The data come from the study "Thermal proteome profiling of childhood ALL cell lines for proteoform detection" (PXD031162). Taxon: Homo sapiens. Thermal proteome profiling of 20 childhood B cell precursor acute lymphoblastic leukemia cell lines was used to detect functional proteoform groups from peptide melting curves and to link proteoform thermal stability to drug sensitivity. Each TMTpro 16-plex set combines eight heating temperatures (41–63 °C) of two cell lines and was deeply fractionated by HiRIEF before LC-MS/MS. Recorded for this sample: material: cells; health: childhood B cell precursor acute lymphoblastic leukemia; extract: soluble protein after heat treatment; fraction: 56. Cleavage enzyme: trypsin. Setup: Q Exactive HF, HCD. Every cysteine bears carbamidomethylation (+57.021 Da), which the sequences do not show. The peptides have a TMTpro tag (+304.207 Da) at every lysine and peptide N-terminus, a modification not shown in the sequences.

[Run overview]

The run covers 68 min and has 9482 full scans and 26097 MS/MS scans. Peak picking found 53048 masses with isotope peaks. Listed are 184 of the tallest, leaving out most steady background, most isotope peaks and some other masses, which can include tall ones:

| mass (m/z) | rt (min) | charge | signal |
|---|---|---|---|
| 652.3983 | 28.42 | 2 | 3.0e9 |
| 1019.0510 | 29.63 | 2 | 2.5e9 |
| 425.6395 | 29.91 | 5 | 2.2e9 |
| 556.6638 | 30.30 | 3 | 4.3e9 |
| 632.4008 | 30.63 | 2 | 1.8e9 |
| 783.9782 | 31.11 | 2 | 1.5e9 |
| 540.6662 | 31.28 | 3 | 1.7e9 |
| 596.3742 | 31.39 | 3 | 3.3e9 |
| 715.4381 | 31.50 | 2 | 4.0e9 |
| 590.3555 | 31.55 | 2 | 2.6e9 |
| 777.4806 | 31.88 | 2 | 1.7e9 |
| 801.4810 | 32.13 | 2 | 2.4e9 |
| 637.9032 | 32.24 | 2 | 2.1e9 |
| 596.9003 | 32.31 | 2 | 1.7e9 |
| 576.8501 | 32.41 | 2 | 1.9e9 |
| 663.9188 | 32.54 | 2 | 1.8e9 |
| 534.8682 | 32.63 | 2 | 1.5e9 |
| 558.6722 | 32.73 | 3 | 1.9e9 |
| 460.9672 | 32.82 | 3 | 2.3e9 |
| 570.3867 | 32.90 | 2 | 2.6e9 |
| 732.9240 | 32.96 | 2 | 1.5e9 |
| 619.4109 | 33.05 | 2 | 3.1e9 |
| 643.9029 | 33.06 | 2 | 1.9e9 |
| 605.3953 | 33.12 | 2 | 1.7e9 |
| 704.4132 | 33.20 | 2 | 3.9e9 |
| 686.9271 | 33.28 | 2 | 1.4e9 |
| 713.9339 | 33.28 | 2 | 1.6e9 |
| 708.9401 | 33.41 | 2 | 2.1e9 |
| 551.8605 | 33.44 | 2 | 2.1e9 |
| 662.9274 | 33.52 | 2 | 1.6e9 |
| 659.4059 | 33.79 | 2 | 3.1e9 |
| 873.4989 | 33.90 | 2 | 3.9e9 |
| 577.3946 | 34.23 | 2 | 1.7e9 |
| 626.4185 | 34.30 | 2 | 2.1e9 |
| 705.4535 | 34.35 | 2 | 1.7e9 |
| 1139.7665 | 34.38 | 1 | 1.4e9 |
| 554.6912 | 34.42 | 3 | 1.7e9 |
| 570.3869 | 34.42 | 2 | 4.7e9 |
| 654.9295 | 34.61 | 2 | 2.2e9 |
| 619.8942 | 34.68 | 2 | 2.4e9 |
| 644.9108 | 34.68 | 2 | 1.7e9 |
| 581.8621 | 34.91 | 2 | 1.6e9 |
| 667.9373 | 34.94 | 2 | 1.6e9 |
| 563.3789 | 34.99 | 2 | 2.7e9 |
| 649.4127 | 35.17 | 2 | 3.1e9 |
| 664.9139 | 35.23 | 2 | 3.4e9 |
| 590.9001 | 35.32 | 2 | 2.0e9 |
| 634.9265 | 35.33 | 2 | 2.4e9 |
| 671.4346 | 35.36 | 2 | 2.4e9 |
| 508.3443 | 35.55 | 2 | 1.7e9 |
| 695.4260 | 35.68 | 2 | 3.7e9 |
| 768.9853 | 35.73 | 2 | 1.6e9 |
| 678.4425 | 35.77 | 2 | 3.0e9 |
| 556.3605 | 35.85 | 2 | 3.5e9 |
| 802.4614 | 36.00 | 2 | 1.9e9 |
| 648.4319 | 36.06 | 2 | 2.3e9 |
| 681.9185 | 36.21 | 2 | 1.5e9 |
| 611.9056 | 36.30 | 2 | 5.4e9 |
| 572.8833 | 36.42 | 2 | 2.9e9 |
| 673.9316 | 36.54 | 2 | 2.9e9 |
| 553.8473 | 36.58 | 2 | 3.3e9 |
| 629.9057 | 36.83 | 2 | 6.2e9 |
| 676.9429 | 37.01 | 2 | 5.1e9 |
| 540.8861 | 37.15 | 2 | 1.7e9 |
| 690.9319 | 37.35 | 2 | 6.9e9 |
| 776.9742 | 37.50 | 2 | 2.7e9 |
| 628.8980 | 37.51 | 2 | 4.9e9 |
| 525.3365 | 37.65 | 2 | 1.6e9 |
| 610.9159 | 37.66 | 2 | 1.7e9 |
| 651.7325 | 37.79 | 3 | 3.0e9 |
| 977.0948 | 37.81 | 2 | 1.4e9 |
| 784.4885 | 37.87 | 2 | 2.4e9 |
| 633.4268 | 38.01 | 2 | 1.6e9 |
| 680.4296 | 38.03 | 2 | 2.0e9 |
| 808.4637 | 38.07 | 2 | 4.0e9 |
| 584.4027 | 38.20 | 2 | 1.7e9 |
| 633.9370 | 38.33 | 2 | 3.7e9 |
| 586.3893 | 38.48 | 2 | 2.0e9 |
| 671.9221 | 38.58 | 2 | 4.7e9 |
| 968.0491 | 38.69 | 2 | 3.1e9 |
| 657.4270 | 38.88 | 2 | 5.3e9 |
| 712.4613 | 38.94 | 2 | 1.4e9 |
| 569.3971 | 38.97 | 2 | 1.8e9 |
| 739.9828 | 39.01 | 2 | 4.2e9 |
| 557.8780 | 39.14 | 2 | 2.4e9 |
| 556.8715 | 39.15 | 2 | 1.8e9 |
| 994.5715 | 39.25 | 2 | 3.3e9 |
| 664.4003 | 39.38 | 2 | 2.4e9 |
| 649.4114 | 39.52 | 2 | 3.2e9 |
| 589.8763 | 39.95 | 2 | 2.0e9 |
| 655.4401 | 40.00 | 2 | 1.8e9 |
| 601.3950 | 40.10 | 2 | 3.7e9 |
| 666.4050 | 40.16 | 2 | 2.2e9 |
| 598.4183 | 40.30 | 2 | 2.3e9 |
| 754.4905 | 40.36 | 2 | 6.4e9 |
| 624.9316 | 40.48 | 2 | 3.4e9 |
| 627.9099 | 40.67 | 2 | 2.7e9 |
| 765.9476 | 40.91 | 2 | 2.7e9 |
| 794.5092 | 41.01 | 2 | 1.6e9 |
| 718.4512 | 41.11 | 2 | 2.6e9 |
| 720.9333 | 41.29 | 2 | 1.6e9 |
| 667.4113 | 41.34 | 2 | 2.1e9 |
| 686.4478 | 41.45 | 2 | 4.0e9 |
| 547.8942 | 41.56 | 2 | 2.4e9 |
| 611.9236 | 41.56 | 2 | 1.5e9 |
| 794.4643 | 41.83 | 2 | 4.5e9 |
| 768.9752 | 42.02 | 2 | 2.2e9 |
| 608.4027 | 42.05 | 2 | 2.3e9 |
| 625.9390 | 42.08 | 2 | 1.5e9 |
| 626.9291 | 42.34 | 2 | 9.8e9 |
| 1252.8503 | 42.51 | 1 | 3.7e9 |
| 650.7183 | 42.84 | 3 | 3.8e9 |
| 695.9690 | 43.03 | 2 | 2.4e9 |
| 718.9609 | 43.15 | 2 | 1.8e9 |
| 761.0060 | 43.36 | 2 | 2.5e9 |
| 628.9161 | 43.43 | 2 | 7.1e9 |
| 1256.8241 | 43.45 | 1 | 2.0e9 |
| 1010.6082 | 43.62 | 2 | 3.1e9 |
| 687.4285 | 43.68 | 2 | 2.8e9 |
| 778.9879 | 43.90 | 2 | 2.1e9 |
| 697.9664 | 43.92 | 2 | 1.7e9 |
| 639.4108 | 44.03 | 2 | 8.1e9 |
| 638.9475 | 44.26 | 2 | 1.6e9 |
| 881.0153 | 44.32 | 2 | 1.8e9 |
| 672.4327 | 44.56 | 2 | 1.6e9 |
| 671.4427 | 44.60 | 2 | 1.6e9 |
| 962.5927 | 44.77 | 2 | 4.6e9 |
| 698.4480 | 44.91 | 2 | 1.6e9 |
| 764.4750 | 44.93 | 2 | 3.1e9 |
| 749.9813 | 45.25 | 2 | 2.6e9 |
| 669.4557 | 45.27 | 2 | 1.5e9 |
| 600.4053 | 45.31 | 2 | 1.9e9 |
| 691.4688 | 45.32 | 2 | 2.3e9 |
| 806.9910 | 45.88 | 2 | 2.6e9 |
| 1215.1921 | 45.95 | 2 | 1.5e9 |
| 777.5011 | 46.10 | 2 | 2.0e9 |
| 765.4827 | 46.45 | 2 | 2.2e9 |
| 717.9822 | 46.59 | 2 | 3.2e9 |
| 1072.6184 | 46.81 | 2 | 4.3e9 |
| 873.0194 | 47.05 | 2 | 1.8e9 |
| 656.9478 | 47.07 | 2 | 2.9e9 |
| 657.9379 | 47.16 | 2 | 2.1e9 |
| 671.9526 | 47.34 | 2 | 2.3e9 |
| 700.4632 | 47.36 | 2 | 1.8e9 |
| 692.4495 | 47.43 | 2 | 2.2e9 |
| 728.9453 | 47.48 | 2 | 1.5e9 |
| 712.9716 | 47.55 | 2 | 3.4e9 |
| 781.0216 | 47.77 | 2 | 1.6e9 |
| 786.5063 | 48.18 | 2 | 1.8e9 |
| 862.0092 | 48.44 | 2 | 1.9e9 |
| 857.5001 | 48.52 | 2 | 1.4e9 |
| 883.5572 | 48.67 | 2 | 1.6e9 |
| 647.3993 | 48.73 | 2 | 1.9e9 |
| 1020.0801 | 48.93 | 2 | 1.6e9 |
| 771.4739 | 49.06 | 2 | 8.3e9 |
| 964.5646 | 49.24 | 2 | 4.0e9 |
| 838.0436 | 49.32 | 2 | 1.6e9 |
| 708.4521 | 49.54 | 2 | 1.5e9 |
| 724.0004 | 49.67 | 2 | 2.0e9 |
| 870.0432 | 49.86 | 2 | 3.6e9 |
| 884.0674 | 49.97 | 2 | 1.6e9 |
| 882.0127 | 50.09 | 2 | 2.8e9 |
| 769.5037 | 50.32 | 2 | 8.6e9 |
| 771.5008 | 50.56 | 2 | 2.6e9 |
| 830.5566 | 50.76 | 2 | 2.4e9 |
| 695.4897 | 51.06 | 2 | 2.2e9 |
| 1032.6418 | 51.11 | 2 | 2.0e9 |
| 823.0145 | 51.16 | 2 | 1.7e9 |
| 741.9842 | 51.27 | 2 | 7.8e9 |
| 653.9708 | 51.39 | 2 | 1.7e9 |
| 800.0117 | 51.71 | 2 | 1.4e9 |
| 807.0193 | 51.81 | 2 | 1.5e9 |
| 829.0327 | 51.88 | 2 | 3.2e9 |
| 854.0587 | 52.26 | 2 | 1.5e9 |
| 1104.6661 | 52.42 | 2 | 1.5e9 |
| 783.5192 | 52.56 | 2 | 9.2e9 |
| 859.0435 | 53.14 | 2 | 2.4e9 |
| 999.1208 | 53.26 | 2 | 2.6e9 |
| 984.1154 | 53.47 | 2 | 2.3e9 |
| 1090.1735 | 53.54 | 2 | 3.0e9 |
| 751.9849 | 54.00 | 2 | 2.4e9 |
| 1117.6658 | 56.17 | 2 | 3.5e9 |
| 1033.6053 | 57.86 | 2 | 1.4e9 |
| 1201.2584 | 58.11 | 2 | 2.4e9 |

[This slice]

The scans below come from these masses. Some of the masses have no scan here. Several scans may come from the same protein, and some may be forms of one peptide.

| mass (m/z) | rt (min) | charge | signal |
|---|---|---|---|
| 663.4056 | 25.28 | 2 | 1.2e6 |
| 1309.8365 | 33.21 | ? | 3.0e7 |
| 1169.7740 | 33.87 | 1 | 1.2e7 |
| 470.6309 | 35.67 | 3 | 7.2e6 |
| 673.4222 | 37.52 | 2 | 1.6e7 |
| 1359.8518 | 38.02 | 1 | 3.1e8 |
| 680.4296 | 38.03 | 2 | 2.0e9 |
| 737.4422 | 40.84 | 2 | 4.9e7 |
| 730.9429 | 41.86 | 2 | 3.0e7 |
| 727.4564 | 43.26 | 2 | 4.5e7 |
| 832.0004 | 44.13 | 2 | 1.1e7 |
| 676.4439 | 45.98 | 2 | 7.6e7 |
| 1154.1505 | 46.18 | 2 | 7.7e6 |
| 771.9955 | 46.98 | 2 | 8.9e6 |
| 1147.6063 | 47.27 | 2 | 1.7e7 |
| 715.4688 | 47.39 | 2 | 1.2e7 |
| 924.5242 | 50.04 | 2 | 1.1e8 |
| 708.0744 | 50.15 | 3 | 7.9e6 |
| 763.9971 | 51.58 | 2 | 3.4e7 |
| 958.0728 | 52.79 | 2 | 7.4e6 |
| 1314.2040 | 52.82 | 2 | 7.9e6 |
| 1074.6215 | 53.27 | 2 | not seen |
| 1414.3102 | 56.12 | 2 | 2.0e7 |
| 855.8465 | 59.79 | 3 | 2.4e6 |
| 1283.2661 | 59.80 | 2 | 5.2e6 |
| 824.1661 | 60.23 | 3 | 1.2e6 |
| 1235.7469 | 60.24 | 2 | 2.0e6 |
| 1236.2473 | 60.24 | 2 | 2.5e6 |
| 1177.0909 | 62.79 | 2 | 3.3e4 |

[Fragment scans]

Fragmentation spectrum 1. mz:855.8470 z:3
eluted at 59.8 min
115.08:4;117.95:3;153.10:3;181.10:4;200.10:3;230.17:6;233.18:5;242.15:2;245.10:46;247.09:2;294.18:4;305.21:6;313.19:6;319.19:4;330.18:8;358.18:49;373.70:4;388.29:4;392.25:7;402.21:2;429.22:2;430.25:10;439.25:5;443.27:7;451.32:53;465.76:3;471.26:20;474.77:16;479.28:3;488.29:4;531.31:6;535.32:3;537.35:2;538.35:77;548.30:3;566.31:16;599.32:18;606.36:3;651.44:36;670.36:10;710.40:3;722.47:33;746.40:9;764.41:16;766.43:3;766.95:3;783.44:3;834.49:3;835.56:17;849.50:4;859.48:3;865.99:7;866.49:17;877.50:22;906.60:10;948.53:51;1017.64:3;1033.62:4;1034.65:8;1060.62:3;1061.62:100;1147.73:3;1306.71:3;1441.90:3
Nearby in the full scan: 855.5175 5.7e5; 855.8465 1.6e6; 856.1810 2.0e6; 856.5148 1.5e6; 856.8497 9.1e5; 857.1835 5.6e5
Peaks accounted for: [(451.32, "y(1) +K"), (538.35, "y(2) +S"), (651.44, "y(3) +L"), (722.47, "y(4) +A"), (835.56, "y(5) +L"), (906.60, "y(6) +A"), (1034.65, "y(7) +Q"), (1147.73, "y(8) +L"), (392.25, "b(1) +S"), (479.28, "b(2) +S"), (566.31, "b(3) +S"), (764.41, "b(5) +PT"), (877.50, "b(6) +I"), (948.53, "b(7) +A"), (1061.62, "b(8) +L"), (548.30, "b(3)-H2O"), (746.40, "b(5)-H2O"), (859.48, "b(6)-H2O"), (849.50, "a(6)"), (1033.62, "a(8)"), (200.10, "QA internal"), (242.15, "LQ internal"), (245.10, "PM[Oxidation] internal"), (313.19, "LQA internal"), (358.18, "LPM[Oxidation] internal"), (429.22, "ALPM[Oxidation] internal"), (471.26, "LPM[Oxidation]L internal"), (599.32, "PM[Oxidation]LLQ internal"), (670.36, "PM[Oxidation]LLQA internal"), (305.21, "cleaved tag")]
Possible sequences:
* SSSPTIALPM[Oxidation]LLQALALSK	high

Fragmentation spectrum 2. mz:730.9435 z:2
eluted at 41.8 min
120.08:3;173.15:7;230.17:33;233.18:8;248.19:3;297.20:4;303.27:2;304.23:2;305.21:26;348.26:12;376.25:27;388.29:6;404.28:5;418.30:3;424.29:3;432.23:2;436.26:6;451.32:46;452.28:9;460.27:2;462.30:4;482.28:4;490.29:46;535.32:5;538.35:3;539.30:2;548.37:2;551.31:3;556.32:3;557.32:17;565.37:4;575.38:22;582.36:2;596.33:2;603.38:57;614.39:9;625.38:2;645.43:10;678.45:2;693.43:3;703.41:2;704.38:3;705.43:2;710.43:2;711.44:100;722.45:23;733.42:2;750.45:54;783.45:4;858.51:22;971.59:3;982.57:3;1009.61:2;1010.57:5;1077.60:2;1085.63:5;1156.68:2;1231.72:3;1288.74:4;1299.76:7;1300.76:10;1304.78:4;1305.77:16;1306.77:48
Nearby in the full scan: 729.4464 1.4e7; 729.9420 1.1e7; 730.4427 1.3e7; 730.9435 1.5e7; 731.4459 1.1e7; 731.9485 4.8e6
Peaks accounted for: [(451.32, "y(1) +K"), (614.39, "y(2) +Y"), (711.44, "y(3) +P"), (858.51, "y(4) +F"), (971.59, "y(5) +L"), (1085.63, "y(6) +N"), (376.25, "b(1) +A"), (490.29, "b(2) +N"), (603.38, "b(3) +L"), (750.45, "b(4) +F"), (1010.57, "b(6) +PY"), (693.43, "y(3)-H2O"), (733.42, "b(4)-NH3"), (348.26, "a(1)"), (462.30, "a(2)"), (575.38, "a(3)"), (722.45, "a(4)"), (982.57, "a(6)"), (120.08, "Imm-F"), (305.21, "cleaved tag")]
Possible sequences:
* ANLFPYK	low
* ANIFPYK	low
I/L variants: identical fragment masses.

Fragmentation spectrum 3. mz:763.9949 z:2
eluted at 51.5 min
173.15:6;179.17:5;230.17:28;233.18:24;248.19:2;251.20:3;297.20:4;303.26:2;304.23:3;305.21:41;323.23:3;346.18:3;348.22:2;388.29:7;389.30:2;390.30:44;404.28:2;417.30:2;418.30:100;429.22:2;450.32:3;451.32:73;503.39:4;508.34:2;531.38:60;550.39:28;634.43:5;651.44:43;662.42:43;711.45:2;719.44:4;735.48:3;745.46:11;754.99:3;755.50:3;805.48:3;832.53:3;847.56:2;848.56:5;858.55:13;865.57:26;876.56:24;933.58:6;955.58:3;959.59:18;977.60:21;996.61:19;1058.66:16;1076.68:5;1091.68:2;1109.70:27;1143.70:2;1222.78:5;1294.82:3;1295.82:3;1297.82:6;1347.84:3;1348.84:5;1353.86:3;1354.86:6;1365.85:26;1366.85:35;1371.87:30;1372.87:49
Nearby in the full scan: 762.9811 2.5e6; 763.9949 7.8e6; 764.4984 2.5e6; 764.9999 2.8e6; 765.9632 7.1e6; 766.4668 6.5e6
Peaks accounted for: [(451.32, "y(1) +K"), (550.39, "y(2) +V"), (651.44, "y(3) +T"), (865.57, "y(5) +TL"), (996.61, "y(6) +M"), (1109.70, "y(7) +L"), (418.30, "b(1) +I"), (531.38, "b(2) +L"), (662.42, "b(3) +M"), (876.56, "b(5) +TL"), (977.60, "b(6) +T"), (1076.68, "b(7) +V"), (847.56, "y(5)-H2O"), (1091.68, "y(7)-H2O"), (745.46, "b(4)-H2O"), (858.55, "b(5)-H2O"), (959.59, "b(6)-H2O"), (1058.66, "b(7)-H2O"), (390.30, "a(1)"), (503.39, "a(2)"), (634.43, "a(3)"), (848.56, "a(5)"), (754.99, "precursor-H2O++"), (346.18, "LMT internal"), (305.21, "cleaved tag"), (755.50, "precursor-H2O++ isotope")]
Possible sequences:
* ILMTLTVK	high

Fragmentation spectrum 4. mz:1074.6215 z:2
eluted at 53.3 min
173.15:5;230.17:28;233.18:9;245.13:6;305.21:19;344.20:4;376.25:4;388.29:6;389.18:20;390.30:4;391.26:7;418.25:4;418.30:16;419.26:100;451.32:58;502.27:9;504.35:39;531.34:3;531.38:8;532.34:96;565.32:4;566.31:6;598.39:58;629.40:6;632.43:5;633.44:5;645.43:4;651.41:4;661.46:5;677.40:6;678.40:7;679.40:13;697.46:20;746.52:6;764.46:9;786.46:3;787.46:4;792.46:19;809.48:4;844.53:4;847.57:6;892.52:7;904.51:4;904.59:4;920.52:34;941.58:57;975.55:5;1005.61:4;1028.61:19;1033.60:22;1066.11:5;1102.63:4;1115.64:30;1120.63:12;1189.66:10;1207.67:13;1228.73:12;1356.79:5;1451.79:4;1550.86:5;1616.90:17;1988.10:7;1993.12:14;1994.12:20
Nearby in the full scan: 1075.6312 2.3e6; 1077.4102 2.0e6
Peaks accounted for: [(451.32, "y(1) +K"), (598.39, "y(2) +F"), (697.46, "y(3) +V"), (844.53, "y(4) +F"), (941.58, "y(5) +P"), (1028.61, "y(6) +S"), (1115.64, "y(7) +S"), (1228.73, "y(8) +I"), (1356.79, "y(9) +Q"), (1616.90, "y(11) +PY"), (419.26, "b(1) +N"), (532.34, "b(2) +L"), (629.40, "b(3) +P"), (792.46, "b(4) +Y"), (920.52, "b(5) +Q"), (1033.60, "b(6) +I"), (1120.63, "b(7) +S"), (1207.67, "b(8) +S"), (1451.79, "b(10) +PF"), (1550.86, "b(11) +V"), (1102.63, "b(7)-H2O"), (1189.66, "b(8)-H2O"), (391.26, "a(1)"), (504.35, "a(2)"), (764.46, "a(4)"), (892.52, "a(5)"), (1005.61, "a(6)"), (1066.11, "precursor-NH3++"), (245.13, "PF internal"), (344.20, "PFV internal"), (389.18, "PYQ internal"), (502.27, "LPYQ internal"), (305.21, "cleaved tag")]
Possible sequences:
* NLPYQISSPFVFK	high

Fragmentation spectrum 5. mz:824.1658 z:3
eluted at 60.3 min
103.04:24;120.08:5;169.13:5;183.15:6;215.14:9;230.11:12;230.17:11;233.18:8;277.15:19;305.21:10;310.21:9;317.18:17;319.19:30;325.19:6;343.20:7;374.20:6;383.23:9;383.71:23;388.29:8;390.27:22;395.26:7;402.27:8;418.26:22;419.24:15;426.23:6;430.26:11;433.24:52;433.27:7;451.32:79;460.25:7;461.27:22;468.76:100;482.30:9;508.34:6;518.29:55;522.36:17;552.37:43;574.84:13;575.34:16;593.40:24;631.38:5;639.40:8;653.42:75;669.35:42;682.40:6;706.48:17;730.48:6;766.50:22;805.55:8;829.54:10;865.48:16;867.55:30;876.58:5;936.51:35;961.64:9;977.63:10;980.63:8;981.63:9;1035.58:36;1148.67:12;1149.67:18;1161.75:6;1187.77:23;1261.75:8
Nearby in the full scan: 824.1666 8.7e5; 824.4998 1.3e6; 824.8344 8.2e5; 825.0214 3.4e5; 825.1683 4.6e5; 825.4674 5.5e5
Peaks accounted for: [(451.32, "y(1) +K"), (552.37, "y(2) +T"), (653.42, "y(3) +T"), (766.50, "y(4) +I"), (867.55, "y(5) +T"), (980.63, "y(6) +L"), (639.40, "y(15)+++"), (669.35, "b(3) +YSN"), (865.48, "b(5) +PV"), (936.51, "b(6) +A"), (1035.58, "b(7) +V"), (1148.67, "b(8) +I"), (1261.75, "b(9) +I"), (325.19, "ITQ-H2O internal"), (343.20, "ITQ internal"), (305.21, "cleaved tag"), (981.63, "y(6) isotope"), (1149.67, "b(8) isotope")]
Possible sequences:
* YSNPVAVIITQLTITTK	high

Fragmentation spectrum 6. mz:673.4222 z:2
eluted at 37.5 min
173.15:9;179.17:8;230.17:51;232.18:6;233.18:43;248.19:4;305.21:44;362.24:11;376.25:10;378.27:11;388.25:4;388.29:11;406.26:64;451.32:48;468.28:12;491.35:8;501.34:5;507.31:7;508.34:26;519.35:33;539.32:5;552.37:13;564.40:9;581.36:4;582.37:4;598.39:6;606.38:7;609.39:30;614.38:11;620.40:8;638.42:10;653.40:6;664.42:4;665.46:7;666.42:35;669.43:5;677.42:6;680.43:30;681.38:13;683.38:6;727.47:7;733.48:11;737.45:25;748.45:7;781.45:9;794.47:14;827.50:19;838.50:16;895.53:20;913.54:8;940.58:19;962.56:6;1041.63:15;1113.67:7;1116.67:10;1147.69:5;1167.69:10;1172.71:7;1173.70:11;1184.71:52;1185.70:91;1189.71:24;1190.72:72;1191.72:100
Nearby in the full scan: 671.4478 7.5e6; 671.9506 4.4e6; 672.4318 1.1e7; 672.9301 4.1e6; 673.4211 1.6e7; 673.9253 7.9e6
Peaks accounted for: [(451.32, "y(1) +K"), (598.39, "y(2) +F"), (669.43, "y(3) +A"), (827.50, "y(5) +SA"), (940.58, "y(6) +L"), (406.26, "b(1) +T"), (519.35, "b(2) +L"), (606.38, "b(3) +S"), (677.42, "b(4) +A"), (748.45, "b(5) +A"), (895.53, "b(6) +F"), (581.36, "y(2)-NH3"), (501.34, "b(2)-H2O"), (378.27, "a(1)"), (491.35, "a(2)"), (664.42, "precursor-H2O++"), (305.21, "cleaved tag")]
Possible sequences:
* TLSAAFK	high

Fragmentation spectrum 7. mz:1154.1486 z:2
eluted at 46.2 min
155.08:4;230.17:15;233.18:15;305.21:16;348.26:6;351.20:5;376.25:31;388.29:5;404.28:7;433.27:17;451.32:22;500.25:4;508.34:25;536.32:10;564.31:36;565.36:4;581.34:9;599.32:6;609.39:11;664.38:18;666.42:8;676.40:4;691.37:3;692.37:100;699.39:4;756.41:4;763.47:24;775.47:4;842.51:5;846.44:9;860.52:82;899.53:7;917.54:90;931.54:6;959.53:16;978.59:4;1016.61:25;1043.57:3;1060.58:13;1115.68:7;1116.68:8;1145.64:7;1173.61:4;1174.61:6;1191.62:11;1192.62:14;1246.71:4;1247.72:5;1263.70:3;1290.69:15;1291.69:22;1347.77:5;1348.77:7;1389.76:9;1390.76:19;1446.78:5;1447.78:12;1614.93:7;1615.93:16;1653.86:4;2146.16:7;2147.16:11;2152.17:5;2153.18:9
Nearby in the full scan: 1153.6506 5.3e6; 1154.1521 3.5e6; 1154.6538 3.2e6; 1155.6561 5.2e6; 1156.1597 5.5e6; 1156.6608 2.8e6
Peaks accounted for: [(451.32, "y(1) +K"), (508.34, "y(2) +G"), (609.39, "y(3) +T"), (666.42, "y(4) +G"), (763.47, "y(5) +P"), (860.52, "y(6) +P"), (917.54, "y(7) +G"), (1016.61, "y(8) +V"), (1115.68, "y(9) +V"), (1246.71, "y(10) +M"), (1347.77, "y(11) +T"), (1614.93, "y(14) +PGL"), (376.25, "b(1) +A"), (433.27, "b(2) +G"), (564.31, "b(3) +M"), (692.37, "b(4) +Q"), (959.53, "b(7) +PGL"), (1060.58, "b(8) +T"), (1191.62, "b(9) +M"), (1290.69, "b(10) +V"), (1389.76, "b(11) +V"), (1446.78, "b(12) +G"), (842.51, "y(6)-H2O"), (899.53, "y(7)-H2O"), (1173.61, "b(9)-H2O"), (348.26, "a(1)"), (536.32, "a(3)"), (664.38, "a(4)"), (931.54, "a(7)"), (155.08, "PG internal"), (351.20, "VGPP internal"), (500.25, "PGLTM internal"), (599.32, "PGLTMV internal"), (305.21, "cleaved tag"), (1116.68, "y(9) isotope"), (1174.61, "b(9)-H2O isotope"), (1192.62, "b(9) isotope"), (1247.72, "y(10) isotope"), (1291.69, "b(10) isotope"), (1348.77, "y(11) isotope"), (1390.76, "b(11) isotope"), (1447.78, "b(12) isotope"), (1615.93, "y(14) isotope")]
Possible sequences:
* AGMQPGLTMVVGPPGTGK as its M+1 isotope	high

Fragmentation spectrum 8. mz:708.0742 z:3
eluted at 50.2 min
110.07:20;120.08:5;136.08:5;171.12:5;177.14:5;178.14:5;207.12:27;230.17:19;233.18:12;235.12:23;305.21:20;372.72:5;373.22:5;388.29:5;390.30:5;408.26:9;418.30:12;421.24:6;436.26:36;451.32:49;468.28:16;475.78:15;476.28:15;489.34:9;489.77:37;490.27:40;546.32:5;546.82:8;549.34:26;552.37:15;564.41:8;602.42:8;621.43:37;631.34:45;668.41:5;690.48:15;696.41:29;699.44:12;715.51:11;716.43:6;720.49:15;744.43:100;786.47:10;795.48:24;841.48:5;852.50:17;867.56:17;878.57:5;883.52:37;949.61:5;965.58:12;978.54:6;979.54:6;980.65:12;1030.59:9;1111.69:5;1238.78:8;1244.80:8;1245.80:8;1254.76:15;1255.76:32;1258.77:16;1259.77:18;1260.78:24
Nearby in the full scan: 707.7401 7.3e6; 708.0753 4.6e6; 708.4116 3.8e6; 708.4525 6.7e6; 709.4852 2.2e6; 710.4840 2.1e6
Peaks accounted for: [(451.32, "y(1) +K"), (552.37, "y(2) +T"), (699.44, "y(3) +F"), (786.47, "y(4) +S"), (883.52, "y(5) +P"), (1030.59, "y(6) +F"), (468.28, "b(1) +Y"), (631.34, "b(2) +Y"), (744.43, "b(3) +L"), (841.48, "b(4) +P"), (978.54, "b(5) +H"), (489.77, "b(5)++"), (546.32, "b(6)++ +L"), (716.43, "a(3)"), (110.07, "Imm-H"), (120.08, "Imm-F"), (136.08, "Imm-Y"), (305.21, "cleaved tag"), (490.27, "b(5)++ isotope"), (546.82, "b(6)++ isotope"), (979.54, "b(5) isotope")]
Possible sequences:
* YYLPHLFPSFTK as its M+1 isotope	high

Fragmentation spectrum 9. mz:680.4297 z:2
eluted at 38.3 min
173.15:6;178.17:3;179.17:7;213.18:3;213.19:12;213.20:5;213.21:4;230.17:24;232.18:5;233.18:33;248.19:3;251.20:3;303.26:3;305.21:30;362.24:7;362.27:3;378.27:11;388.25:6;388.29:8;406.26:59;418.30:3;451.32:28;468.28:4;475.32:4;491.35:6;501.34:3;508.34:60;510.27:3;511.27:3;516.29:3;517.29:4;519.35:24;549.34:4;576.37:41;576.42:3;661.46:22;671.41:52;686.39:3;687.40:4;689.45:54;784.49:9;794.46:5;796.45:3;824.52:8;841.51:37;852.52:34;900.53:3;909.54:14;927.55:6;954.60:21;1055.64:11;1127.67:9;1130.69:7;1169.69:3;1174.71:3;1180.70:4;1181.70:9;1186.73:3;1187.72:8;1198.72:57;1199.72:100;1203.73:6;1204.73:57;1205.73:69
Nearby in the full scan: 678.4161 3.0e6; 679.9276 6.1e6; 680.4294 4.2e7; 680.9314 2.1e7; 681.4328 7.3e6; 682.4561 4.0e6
Peaks accounted for: [(451.32, "y(1) +K"), (508.34, "y(2) +G"), (671.41, "y(3) +Y"), (784.49, "y(4) +L"), (841.51, "y(5) +G"), (954.60, "y(6) +L"), (406.26, "b(1) +T"), (519.35, "b(2) +L"), (576.37, "b(3) +G"), (689.45, "b(4) +L"), (852.52, "b(5) +Y"), (909.54, "b(6) +G"), (501.34, "b(2)-H2O"), (378.27, "a(1)"), (491.35, "a(2)"), (661.46, "a(4)"), (824.52, "a(5)"), (305.21, "cleaved tag")]
Possible sequences:
* TLGLYGK	fairly high
* TLGIYGK	very low
I/L variants: identical fragment masses.

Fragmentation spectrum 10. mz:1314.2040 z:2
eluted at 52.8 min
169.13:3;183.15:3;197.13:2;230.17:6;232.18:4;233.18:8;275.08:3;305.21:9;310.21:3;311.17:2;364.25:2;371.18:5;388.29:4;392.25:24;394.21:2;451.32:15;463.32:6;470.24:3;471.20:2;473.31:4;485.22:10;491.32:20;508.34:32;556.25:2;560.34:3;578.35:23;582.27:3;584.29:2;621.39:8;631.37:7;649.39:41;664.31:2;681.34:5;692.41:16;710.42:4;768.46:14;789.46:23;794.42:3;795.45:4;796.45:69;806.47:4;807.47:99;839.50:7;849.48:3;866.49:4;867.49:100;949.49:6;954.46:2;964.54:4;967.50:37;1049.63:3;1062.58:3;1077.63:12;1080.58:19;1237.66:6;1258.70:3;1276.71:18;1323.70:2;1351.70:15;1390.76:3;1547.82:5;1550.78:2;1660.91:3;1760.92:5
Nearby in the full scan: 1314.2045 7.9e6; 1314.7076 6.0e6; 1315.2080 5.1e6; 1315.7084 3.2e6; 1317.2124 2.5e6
Peaks accounted for: [(451.32, "y(1) +K"), (508.34, "y(2) +G"), (710.42, "y(3) +W[Oxidation]"), (807.47, "y(4) +P"), (967.50, "y(5) +C"), (1080.58, "y(6) +L"), (1276.71, "y(8) +PV"), (1390.76, "y(9) +N"), (1550.78, "y(10) +C"), (1760.92, "y(12) +PI"), (392.25, "b(1) +S"), (491.32, "b(2) +V"), (578.35, "b(3) +S"), (649.39, "b(4) +A"), (796.45, "b(5) +F"), (867.49, "b(6) +A"), (964.54, "b(7) +P"), (1077.63, "b(8) +I"), (1237.66, "b(9) +C"), (1351.70, "b(10) +N"), (1547.82, "b(12) +PV"), (1660.91, "b(13) +L"), (692.41, "y(3)-H2O"), (789.46, "y(4)-H2O"), (473.31, "b(2)-H2O"), (560.34, "b(3)-H2O"), (631.37, "b(4)-H2O"), (849.48, "b(6)-H2O"), (364.25, "a(1)"), (463.32, "a(2)"), (621.39, "a(4)"), (768.46, "a(5)"), (839.50, "a(6)"), (1049.63, "a(8)"), (1323.70, "a(10)"), (169.13, "PV-CO internal"), (197.13, "PV internal"), (275.08, "CN internal"), (310.21, "PVL internal"), (311.17, "NPV internal"), (371.18, "PIC internal"), (470.24, "PVLC internal"), (471.20, "CNPV internal"), (485.22, "PICN internal"), (582.27, "PICNP internal"), (681.34, "PICNPV internal"), (305.21, "cleaved tag")]
Possible sequences:
* SVSAFAPICNPVLCPW[Oxidation]GK	fairly high

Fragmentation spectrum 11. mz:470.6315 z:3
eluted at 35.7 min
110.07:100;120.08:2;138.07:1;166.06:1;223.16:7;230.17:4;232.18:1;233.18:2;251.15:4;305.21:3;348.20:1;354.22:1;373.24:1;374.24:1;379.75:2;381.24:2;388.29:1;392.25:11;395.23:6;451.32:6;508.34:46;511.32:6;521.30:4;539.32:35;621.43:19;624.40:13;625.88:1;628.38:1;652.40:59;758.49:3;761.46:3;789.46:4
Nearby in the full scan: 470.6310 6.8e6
Peaks accounted for: [(451.32, "y(1) +K"), (508.34, "y(2) +G"), (621.43, "y(3) +I"), (758.49, "y(4) +H"), (379.75, "y(4)++"), (392.25, "b(1) +S"), (539.32, "b(2) +F"), (652.40, "b(3) +L"), (789.46, "b(4) +H"), (395.23, "b(4)++"), (521.30, "b(2)-H2O"), (511.32, "a(2)"), (624.40, "a(3)"), (761.46, "a(4)"), (223.16, "LH-CO internal"), (251.15, "LH internal"), (110.07, "Imm-H"), (120.08, "Imm-F"), (305.21, "cleaved tag")]
Possible sequences:
* SFLHIGK	high

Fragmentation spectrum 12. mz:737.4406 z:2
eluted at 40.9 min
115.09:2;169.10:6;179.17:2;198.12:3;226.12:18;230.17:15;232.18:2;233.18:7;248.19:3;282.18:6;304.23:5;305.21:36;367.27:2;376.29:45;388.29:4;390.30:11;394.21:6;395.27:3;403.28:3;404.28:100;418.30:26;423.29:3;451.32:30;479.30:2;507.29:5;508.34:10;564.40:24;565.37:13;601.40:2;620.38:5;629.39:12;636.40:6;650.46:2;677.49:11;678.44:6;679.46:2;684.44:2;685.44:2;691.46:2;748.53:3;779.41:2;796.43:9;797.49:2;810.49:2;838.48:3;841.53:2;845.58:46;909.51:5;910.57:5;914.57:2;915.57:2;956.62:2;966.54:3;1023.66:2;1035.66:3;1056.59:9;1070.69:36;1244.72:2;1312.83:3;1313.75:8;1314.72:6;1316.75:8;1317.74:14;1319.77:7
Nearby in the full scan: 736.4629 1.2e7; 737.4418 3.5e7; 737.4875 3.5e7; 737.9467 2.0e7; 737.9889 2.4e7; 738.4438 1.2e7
Peaks accounted for: [(451.32, "y(1) +K"), (508.34, "y(2) +G"), (636.40, "y(3) +Q"), (796.43, "y(4) +C"), (909.51, "y(5) +L"), (1056.59, "y(6) +F"), (418.30, "b(1) +I"), (565.37, "b(2) +F"), (838.48, "b(4) +LC"), (966.54, "b(5) +Q"), (779.41, "y(4)-NH3"), (390.30, "a(1)"), (650.46, "a(3)"), (810.49, "a(4)"), (305.21, "cleaved tag")]
Possible sequences:
* IFLCQGK	high

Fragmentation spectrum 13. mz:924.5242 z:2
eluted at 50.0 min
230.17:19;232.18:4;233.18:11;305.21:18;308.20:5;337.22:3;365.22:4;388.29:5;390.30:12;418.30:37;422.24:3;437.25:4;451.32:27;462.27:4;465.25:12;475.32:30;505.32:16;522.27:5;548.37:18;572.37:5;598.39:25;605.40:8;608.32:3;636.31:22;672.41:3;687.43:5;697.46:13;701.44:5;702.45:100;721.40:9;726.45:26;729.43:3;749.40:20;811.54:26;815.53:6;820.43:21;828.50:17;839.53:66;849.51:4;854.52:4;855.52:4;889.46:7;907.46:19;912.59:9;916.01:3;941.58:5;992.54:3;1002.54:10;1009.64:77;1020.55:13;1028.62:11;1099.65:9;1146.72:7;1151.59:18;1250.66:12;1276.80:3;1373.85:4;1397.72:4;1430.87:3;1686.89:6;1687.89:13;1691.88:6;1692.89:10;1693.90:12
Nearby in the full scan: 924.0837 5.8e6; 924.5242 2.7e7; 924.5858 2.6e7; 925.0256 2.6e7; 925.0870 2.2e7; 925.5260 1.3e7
Peaks accounted for: [(451.32, "y(1) +K"), (598.39, "y(2) +F"), (697.46, "y(3) +V"), (828.50, "y(4) +M"), (941.58, "y(5) +I"), (1028.62, "y(6) +S"), (1099.65, "y(7) +A"), (465.25, "b(1) +C"), (522.27, "b(2) +G"), (636.31, "b(3) +N"), (749.40, "b(4) +I"), (820.43, "b(5) +A"), (907.46, "b(6) +S"), (1020.55, "b(7) +I"), (1151.59, "b(8) +M"), (1250.66, "b(9) +V"), (1397.72, "b(10) +F"), (889.46, "b(6)-H2O"), (1002.54, "b(7)-H2O"), (437.25, "a(1)"), (608.32, "a(3)"), (721.40, "a(4)"), (916.01, "precursor-NH3++"), (305.21, "cleaved tag")]
Possible sequences:
* CGNIASIMVFK	high

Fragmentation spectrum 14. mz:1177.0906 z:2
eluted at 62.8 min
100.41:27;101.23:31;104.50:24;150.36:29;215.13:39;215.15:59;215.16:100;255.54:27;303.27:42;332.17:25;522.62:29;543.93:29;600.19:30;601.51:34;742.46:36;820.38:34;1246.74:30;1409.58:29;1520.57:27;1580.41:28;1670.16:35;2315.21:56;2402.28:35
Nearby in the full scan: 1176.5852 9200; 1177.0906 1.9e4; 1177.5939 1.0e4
Peaks accounted for: none made
Possible sequences: unidentified

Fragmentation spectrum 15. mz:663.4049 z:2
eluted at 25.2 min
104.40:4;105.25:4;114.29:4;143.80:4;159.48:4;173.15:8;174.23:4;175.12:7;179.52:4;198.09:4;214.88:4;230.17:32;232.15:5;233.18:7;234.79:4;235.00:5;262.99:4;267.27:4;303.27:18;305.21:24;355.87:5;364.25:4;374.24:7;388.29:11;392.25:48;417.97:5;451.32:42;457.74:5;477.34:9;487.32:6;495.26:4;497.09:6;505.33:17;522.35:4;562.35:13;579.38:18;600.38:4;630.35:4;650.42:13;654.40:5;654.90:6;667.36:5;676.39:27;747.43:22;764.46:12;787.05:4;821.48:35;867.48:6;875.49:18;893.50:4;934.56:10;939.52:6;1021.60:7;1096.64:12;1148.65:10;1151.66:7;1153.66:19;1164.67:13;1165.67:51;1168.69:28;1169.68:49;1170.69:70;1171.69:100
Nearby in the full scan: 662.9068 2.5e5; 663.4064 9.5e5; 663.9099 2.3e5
Peaks accounted for: [(451.32, "y(1) +K"), (579.38, "y(2) +Q"), (650.42, "y(3) +A"), (764.46, "y(4) +N"), (821.48, "y(5) +G"), (934.56, "y(6) +I"), (392.25, "b(1) +S"), (505.33, "b(2) +I"), (562.35, "b(3) +G"), (676.39, "b(4) +N"), (747.43, "b(5) +A"), (875.49, "b(6) +Q"), (487.32, "b(2)-H2O"), (364.25, "a(1)"), (477.34, "a(2)"), (654.40, "precursor-H2O++"), (654.90, "precursor-NH3++"), (305.21, "cleaved tag")]
Possible sequences:
* SIGNAQK	high

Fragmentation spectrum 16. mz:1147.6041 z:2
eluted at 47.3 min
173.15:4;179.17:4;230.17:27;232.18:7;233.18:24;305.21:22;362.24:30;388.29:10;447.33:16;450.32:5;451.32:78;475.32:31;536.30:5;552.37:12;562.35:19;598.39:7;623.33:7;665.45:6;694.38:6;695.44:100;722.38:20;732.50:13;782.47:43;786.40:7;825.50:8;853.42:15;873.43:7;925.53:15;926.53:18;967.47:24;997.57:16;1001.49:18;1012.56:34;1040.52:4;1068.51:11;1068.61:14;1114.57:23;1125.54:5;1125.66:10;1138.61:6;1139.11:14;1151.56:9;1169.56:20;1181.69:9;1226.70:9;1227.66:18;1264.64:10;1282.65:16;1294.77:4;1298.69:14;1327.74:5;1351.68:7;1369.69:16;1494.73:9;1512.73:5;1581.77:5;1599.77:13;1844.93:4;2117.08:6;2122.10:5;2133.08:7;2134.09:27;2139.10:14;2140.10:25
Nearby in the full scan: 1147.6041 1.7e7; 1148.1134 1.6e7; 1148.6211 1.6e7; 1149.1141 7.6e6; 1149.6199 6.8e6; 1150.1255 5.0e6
Peaks accounted for: [(451.32, "y(1) +K"), (598.39, "y(2) +F"), (695.44, "y(3) +P"), (782.47, "y(4) +S"), (925.53, "y(5) +E[Methyl]"), (1012.56, "y(6) +S"), (1226.70, "y(8) +TL"), (1327.74, "y(9) +T"), (362.24, "b(1) +G"), (475.32, "b(2) +I"), (562.35, "b(3) +S"), (722.38, "b(4) +C"), (853.42, "b(5) +M"), (967.47, "b(6) +N"), (1068.51, "b(7) +T"), (1169.56, "b(8) +T"), (1282.65, "b(9) +L"), (1369.69, "b(10) +S"), (1512.73, "b(11) +E[Methyl]"), (1599.77, "b(12) +S"), (1151.56, "b(8)-H2O"), (1264.64, "b(9)-H2O"), (1351.68, "b(10)-H2O"), (1494.73, "b(11)-H2O"), (1581.77, "b(12)-H2O"), (447.33, "a(2)"), (694.38, "a(4)"), (1040.52, "a(7)"), (1138.61, "precursor-H2O++"), (305.21, "cleaved tag"), (1139.11, "precursor-H2O++ isotope")]
Possible sequences:
* GISCMNTTLSE[Methyl]SPFK	fairly high

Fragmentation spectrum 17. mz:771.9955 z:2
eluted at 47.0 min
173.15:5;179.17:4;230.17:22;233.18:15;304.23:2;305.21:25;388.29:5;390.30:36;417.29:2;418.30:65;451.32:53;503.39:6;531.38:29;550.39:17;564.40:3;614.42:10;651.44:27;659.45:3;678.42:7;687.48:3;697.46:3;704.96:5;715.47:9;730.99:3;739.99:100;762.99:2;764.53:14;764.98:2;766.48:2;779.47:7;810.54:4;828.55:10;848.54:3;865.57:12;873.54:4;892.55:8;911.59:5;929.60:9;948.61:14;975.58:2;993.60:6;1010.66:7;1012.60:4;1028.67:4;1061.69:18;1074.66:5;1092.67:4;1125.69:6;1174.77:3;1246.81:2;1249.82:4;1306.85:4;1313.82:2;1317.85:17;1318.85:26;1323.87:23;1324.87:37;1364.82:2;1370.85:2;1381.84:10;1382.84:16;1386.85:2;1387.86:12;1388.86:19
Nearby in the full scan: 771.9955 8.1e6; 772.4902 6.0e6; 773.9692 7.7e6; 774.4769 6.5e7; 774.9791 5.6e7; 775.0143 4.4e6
Compared with scan 3, the neutral mass is about 16.00 Da heavier. Shared peaks include scan 3's b(1), b(2), y(1), y(2), y(3) and y(5). Shifted by that mass: scan 3's b(3) to 678.42, b(5) to 892.55, b(6) to 993.60, b(7) to 1092.67, y(6) to 1012.60.
Peaks accounted for: [(451.32, "y(1) +K"), (550.39, "y(2) +V"), (651.44, "y(3) +T"), (764.53, "y(4) +L"), (865.57, "y(5) +T"), (1012.60, "y(6) +M[Oxidation]"), (1125.69, "y(7) +L"), (418.30, "b(1) +I"), (531.38, "b(2) +L"), (678.42, "b(3) +M[Oxidation]"), (779.47, "b(4) +T"), (892.55, "b(5) +L"), (993.60, "b(6) +T"), (1092.67, "b(7) +V"), (848.54, "y(5)-NH3"), (948.61, "y(6)-CH4SO"), (1061.69, "y(7)-CH4SO"), (614.42, "b(3)-CH4SO"), (715.47, "b(4)-CH4SO"), (828.55, "b(5)-CH4SO"), (929.60, "b(6)-CH4SO"), (975.58, "b(6)-H2O"), (1028.67, "b(7)-CH4SO"), (1074.66, "b(7)-H2O"), (390.30, "a(1)"), (503.39, "a(2)"), (739.99, "precursor-CH4SO++"), (762.99, "precursor-H2O++"), (305.21, "cleaved tag")]
Possible sequences:
* ILM[Oxidation]TLTVK	high

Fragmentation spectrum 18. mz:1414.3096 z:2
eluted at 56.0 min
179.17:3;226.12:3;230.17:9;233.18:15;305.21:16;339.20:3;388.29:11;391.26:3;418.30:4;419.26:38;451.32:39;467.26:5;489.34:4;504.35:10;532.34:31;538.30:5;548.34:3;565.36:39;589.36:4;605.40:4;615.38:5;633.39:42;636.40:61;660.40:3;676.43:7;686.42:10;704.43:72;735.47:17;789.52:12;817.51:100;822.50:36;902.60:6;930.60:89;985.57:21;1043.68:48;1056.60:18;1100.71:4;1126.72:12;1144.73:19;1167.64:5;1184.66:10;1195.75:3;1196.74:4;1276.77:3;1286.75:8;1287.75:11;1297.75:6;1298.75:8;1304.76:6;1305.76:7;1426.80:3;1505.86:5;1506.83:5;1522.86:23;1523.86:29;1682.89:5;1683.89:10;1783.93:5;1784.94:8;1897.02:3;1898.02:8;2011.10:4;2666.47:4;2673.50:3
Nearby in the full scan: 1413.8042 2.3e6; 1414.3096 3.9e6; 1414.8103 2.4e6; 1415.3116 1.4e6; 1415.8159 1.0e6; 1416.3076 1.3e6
Peaks accounted for: [(451.32, "y(1) +K"), (565.36, "y(2) +N"), (636.40, "y(3) +A"), (735.47, "y(4) +V"), (822.50, "y(5) +S"), (985.57, "y(6) +Y"), (1056.60, "y(7) +A"), (1184.66, "y(8) +Q"), (1297.75, "y(9) +L"), (1522.86, "y(12) +PGA"), (1682.89, "y(13) +C"), (1783.93, "y(14) +T"), (1897.02, "y(15) +L"), (419.26, "b(1) +N"), (532.34, "b(2) +L"), (633.39, "b(3) +T"), (704.43, "b(4) +A"), (817.51, "b(5) +L"), (930.60, "b(6) +L"), (1043.68, "b(7) +L"), (1144.73, "b(8) +T"), (1304.76, "b(9) +C"), (548.34, "y(2)-NH3"), (1167.64, "y(8)-NH3"), (615.38, "b(3)-H2O"), (686.42, "b(4)-H2O"), (1126.72, "b(8)-H2O"), (1286.75, "b(9)-H2O"), (391.26, "a(1)"), (504.35, "a(2)"), (605.40, "a(3)"), (676.43, "a(4)"), (789.52, "a(5)"), (902.60, "a(6)"), (1276.77, "a(9)"), (226.12, "PGA internal"), (339.20, "PGAL internal"), (467.26, "PGALQ internal"), (538.30, "PGALQA internal"), (305.21, "cleaved tag"), (1287.75, "b(9)-H2O isotope"), (1298.75, "y(9) isotope"), (1305.76, "b(9) isotope"), (1523.86, "y(12) isotope"), (1683.89, "y(13) isotope"), (1784.94, "y(14) isotope"), (1898.02, "y(15) isotope")]
Possible sequences:
* NLTALLLTCPGALQAYSVANK as its M+1 isotope	high

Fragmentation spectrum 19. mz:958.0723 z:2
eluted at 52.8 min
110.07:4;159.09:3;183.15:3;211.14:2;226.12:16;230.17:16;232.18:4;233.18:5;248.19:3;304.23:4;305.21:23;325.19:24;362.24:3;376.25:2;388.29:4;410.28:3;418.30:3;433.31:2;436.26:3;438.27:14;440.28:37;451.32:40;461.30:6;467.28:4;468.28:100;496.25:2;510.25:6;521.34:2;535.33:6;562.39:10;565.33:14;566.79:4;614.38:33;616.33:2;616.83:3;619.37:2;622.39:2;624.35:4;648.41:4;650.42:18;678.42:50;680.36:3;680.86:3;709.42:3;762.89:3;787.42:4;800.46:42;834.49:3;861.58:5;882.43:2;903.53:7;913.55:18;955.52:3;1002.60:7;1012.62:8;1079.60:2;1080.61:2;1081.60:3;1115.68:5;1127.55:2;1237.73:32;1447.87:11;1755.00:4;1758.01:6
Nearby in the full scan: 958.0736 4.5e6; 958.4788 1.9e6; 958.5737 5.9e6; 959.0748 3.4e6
Peaks accounted for: [(451.32, "y(1) +K"), (614.38, "y(2) +Y"), (800.46, "y(3) +W"), (913.55, "y(4) +I"), (1012.62, "y(5) +V"), (1237.73, "y(7) +PQ"), (619.37, "y(7)++"), (1447.87, "y(9) +PI"), (468.28, "b(1) +Y"), (565.33, "b(2) +P"), (678.42, "b(3) +I"), (903.53, "b(5) +PQ"), (1002.60, "b(6) +V"), (1115.68, "b(7) +I"), (433.31, "y(1)-H2O"), (440.28, "a(1)"), (650.42, "a(3)"), (183.15, "PI-CO internal"), (211.14, "PI internal"), (226.12, "PQ internal"), (325.19, "PQV internal"), (436.26, "PIPQ internal"), (438.27, "IPQV internal"), (535.33, "PIPQV internal"), (624.35, "PQVIW internal"), (648.41, "PIPQVI internal"), (787.42, "PQVIWY internal"), (159.09, "Imm-W"), (305.21, "cleaved tag")]
Possible sequences:
* YPIPQVIWYK	high

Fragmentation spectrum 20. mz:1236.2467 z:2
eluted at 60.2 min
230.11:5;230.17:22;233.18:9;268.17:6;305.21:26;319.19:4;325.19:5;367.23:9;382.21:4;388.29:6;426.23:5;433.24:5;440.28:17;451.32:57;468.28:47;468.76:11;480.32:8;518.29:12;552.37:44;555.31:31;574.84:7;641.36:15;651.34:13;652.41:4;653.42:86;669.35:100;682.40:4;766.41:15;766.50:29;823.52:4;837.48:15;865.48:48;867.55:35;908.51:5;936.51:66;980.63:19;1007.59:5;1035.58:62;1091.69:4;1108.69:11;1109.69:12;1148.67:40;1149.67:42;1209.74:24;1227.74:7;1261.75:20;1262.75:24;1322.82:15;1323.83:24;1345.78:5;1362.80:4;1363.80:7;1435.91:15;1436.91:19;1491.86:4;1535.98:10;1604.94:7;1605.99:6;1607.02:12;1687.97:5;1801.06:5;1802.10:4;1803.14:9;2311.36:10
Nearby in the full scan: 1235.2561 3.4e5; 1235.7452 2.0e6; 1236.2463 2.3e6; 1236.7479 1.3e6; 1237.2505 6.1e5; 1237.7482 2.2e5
Peaks accounted for: [(451.32, "y(1) +K"), (552.37, "y(2) +T"), (653.42, "y(3) +T"), (766.50, "y(4) +I"), (867.55, "y(5) +T"), (980.63, "y(6) +L"), (1108.69, "y(7) +Q"), (1209.74, "y(8) +T"), (1322.82, "y(9) +I"), (1435.91, "y(10) +I"), (468.28, "b(1) +Y"), (555.31, "b(2) +S"), (669.35, "b(3) +N"), (766.41, "b(4) +P"), (865.48, "b(5) +V"), (936.51, "b(6) +A"), (1035.58, "b(7) +V"), (1148.67, "b(8) +I"), (1261.75, "b(9) +I"), (1362.80, "b(10) +T"), (651.34, "b(3)-H2O"), (1345.78, "b(10)-NH3"), (1687.97, "b(13)-NH3"), (440.28, "a(1)"), (641.36, "a(3)"), (837.48, "a(5)"), (908.51, "a(6)"), (1007.59, "a(7)"), (230.11, "TQ internal"), (268.17, "PVA internal"), (367.23, "PVAV internal"), (382.21, "NPVA internal"), (480.32, "PVAVI internal"), (305.21, "cleaved tag"), (1109.69, "y(7) isotope"), (1149.67, "b(8) isotope"), (1262.75, "b(9) isotope"), (1323.83, "y(9) isotope"), (1363.80, "b(10) isotope"), (1436.91, "y(10) isotope")]
Possible sequences:
* YSNPVAVIITQLTITTK as its M+1 isotope	high

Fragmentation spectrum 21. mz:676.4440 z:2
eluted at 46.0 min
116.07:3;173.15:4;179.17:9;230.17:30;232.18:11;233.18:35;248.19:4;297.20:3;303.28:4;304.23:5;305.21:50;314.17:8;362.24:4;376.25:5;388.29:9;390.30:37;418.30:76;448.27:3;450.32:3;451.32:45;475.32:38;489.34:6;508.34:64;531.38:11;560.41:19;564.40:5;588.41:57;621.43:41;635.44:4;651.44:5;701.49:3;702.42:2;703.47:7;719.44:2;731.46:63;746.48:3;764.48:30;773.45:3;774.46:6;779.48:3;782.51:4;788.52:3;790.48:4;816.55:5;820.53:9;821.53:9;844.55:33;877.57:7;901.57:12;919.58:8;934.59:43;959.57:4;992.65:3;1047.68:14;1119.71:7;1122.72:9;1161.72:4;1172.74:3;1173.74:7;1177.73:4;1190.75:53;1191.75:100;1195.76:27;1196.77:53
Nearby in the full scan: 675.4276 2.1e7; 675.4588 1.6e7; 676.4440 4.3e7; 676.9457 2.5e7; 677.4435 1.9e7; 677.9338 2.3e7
Peaks accounted for: [(451.32, "y(1) +K"), (508.34, "y(2) +G"), (621.43, "y(3) +L"), (764.48, "y(4) +E[Methyl]"), (877.57, "y(5) +L"), (934.59, "y(6) +G"), (418.30, "b(1) +L"), (475.32, "b(2) +G"), (588.41, "b(3) +L"), (731.46, "b(4) +E[Methyl]"), (844.55, "b(5) +L"), (901.57, "b(6) +G"), (746.48, "y(4)-H2O"), (390.30, "a(1)"), (560.41, "a(3)"), (703.47, "a(4)"), (816.55, "a(5)"), (314.17, "GLE[Methyl] internal"), (305.21, "cleaved tag")]
Possible sequences:
* LGLE[Methyl]LGK	fairly high

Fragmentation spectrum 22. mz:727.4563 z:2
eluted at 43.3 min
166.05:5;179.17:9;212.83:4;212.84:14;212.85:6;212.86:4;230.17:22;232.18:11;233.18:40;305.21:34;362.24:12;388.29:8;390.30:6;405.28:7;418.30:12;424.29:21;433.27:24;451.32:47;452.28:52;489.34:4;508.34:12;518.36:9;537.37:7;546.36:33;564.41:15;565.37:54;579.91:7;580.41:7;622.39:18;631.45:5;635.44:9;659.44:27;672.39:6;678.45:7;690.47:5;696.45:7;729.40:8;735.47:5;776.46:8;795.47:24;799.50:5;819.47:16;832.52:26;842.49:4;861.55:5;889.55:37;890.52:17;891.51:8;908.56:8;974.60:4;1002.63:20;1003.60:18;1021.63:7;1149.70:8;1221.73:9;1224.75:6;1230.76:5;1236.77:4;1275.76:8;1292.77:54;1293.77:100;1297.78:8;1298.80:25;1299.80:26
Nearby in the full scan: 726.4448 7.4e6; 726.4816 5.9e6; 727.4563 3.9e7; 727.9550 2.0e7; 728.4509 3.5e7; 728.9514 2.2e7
Peaks accounted for: [(451.32, "y(1) +K"), (564.41, "y(2) +L"), (635.44, "y(3) +A"), (795.47, "y(4) +C"), (908.56, "y(5) +I"), (362.24, "b(1) +G"), (433.27, "b(2) +A"), (546.36, "b(3) +L"), (659.44, "b(4) +I"), (819.47, "b(5) +C"), (1003.60, "b(7) +AL"), (405.28, "a(2)"), (518.36, "a(3)"), (631.45, "a(4)"), (305.21, "cleaved tag")]
Possible sequences:
* GALICALK	high

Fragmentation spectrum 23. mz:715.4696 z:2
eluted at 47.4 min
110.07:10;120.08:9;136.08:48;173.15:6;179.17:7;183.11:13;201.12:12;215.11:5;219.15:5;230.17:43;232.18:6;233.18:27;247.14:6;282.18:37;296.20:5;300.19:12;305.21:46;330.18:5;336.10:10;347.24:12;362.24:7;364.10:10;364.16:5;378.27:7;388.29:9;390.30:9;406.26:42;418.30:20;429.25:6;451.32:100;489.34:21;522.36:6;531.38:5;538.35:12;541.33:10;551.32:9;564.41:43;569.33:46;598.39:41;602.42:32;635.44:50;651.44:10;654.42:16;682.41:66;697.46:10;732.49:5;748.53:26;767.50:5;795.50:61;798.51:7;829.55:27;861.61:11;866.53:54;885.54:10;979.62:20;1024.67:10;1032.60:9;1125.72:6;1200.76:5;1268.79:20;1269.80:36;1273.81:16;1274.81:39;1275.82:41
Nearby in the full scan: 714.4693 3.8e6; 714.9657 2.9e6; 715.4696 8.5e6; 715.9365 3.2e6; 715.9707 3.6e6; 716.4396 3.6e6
Peaks accounted for: [(451.32, "y(1) +K"), (564.41, "y(2) +L"), (635.44, "y(3) +A"), (748.53, "y(4) +L"), (861.61, "y(5) +L"), (1024.67, "y(6) +Y"), (406.26, "b(1) +T"), (569.33, "b(2) +Y"), (682.41, "b(3) +L"), (795.50, "b(4) +L"), (866.53, "b(5) +A"), (979.62, "b(6) +L"), (551.32, "b(2)-H2O"), (378.27, "a(1)"), (541.33, "a(2)"), (654.42, "a(3)"), (767.50, "a(4)"), (136.08, "Imm-Y"), (305.21, "cleaved tag")]
Possible sequences:
* TYLLALK	high

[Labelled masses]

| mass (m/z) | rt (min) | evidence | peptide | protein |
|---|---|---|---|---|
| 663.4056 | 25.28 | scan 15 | SIGNAQK | PDLIM1 |
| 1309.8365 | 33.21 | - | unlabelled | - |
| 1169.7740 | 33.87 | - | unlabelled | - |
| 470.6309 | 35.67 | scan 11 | SFLHIGK | GMDS |
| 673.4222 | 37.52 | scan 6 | TLSAAFK | DIMT1 |
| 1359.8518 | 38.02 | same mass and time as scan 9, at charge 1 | TLGLYGK | GSTP1 (or a close relative) |
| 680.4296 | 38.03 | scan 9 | TLGLYGK | GSTP1 (or a close relative) |
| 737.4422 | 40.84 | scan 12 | IFLCQGK | MCAM |
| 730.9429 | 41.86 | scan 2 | ANLFPYK (I or L uncertain) | PPA1 (or a close relative) |
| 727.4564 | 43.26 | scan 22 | GALICALK | ESD |
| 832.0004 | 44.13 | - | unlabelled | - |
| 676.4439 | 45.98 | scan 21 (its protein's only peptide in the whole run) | LGLE[Methyl]LGK | PRPS1 (or a close relative) (rests on one peptide) |
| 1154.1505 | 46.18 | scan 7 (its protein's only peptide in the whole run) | AGMQPGLTMVVGPPGTGK as its M+1 isotope | AQR (rests on one peptide) |
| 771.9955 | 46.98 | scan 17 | ILM[Oxidation]TLTVK | PLCG2 |
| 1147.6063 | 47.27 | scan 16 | GISCMNTTLSE[Methyl]SPFK | PPA1 |
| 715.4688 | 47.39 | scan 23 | TYLLALK | PPP6C |
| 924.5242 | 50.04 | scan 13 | CGNIASIMVFK | PPP6C |
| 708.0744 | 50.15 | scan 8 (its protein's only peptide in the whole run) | YYLPHLFPSFTK as its M+1 isotope | RALGAPA2 (rests on one peptide) |
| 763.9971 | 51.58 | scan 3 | ILMTLTVK | PLCG2 |
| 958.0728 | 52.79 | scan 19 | YPIPQVIWYK | MCAM |
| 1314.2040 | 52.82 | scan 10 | SVSAFAPICNPVLCPW[Oxidation]GK | ESD |
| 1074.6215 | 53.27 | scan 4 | NLPYQISSPFVFK | DIMT1 |
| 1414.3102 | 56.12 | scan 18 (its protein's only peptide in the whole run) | NLTALLLTCPGALQAYSVANK as its M+1 isotope | PIK3AP1 (rests on one peptide) |
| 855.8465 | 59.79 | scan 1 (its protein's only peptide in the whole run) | SSSPTIALPM[Oxidation]LLQALALSK | ANAPC5 (rests on one peptide) |
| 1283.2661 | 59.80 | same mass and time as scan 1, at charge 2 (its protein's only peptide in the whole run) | SSSPTIALPM[Oxidation]LLQALALSK | ANAPC5 (rests on one peptide) |
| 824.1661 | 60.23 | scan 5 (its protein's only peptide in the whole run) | YSNPVAVIITQLTITTK | KCTD6 (rests on one peptide) |
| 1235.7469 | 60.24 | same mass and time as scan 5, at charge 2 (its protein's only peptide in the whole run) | YSNPVAVIITQLTITTK | KCTD6 (rests on one peptide) |
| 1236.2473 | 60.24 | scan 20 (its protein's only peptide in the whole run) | YSNPVAVIITQLTITTK as its M+1 isotope | KCTD6 (rests on one peptide) |
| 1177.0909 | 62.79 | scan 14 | unlabelled | - |

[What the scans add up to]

- Scans 2 and 16: 2 peptides of Inorganic pyrophosphatase (PPA1, Q15181). These scans cover residues 82-88 and 239-253 of its 289 residues. 1 of the peptides could also come from a close relative.
- Scans 4 and 6: 2 peptides of Dimethyladenosine transferase (DIMT1, Q9UNQ2). These scans cover residues 128-140 and 237-243 of its 313 residues.
- Scans 10 and 22: 2 peptides of S-formylglutathione hydrolase (ESD, P10768). These scans cover residues 154-161 and 168-185 of its 282 residues.
- Scans 12 and 19: 2 peptides of Cell surface glycoprotein MUC18 (MCAM, P43121). These scans cover residues 113-119 and 167-176 of its 646 residues.
- Scans 13 and 23: 2 peptides of Serine/threonine-protein phosphatase 6 catalytic subunit (PPP6C, O00743). These scans cover residues 94-100 and 265-275 of its 305 residues.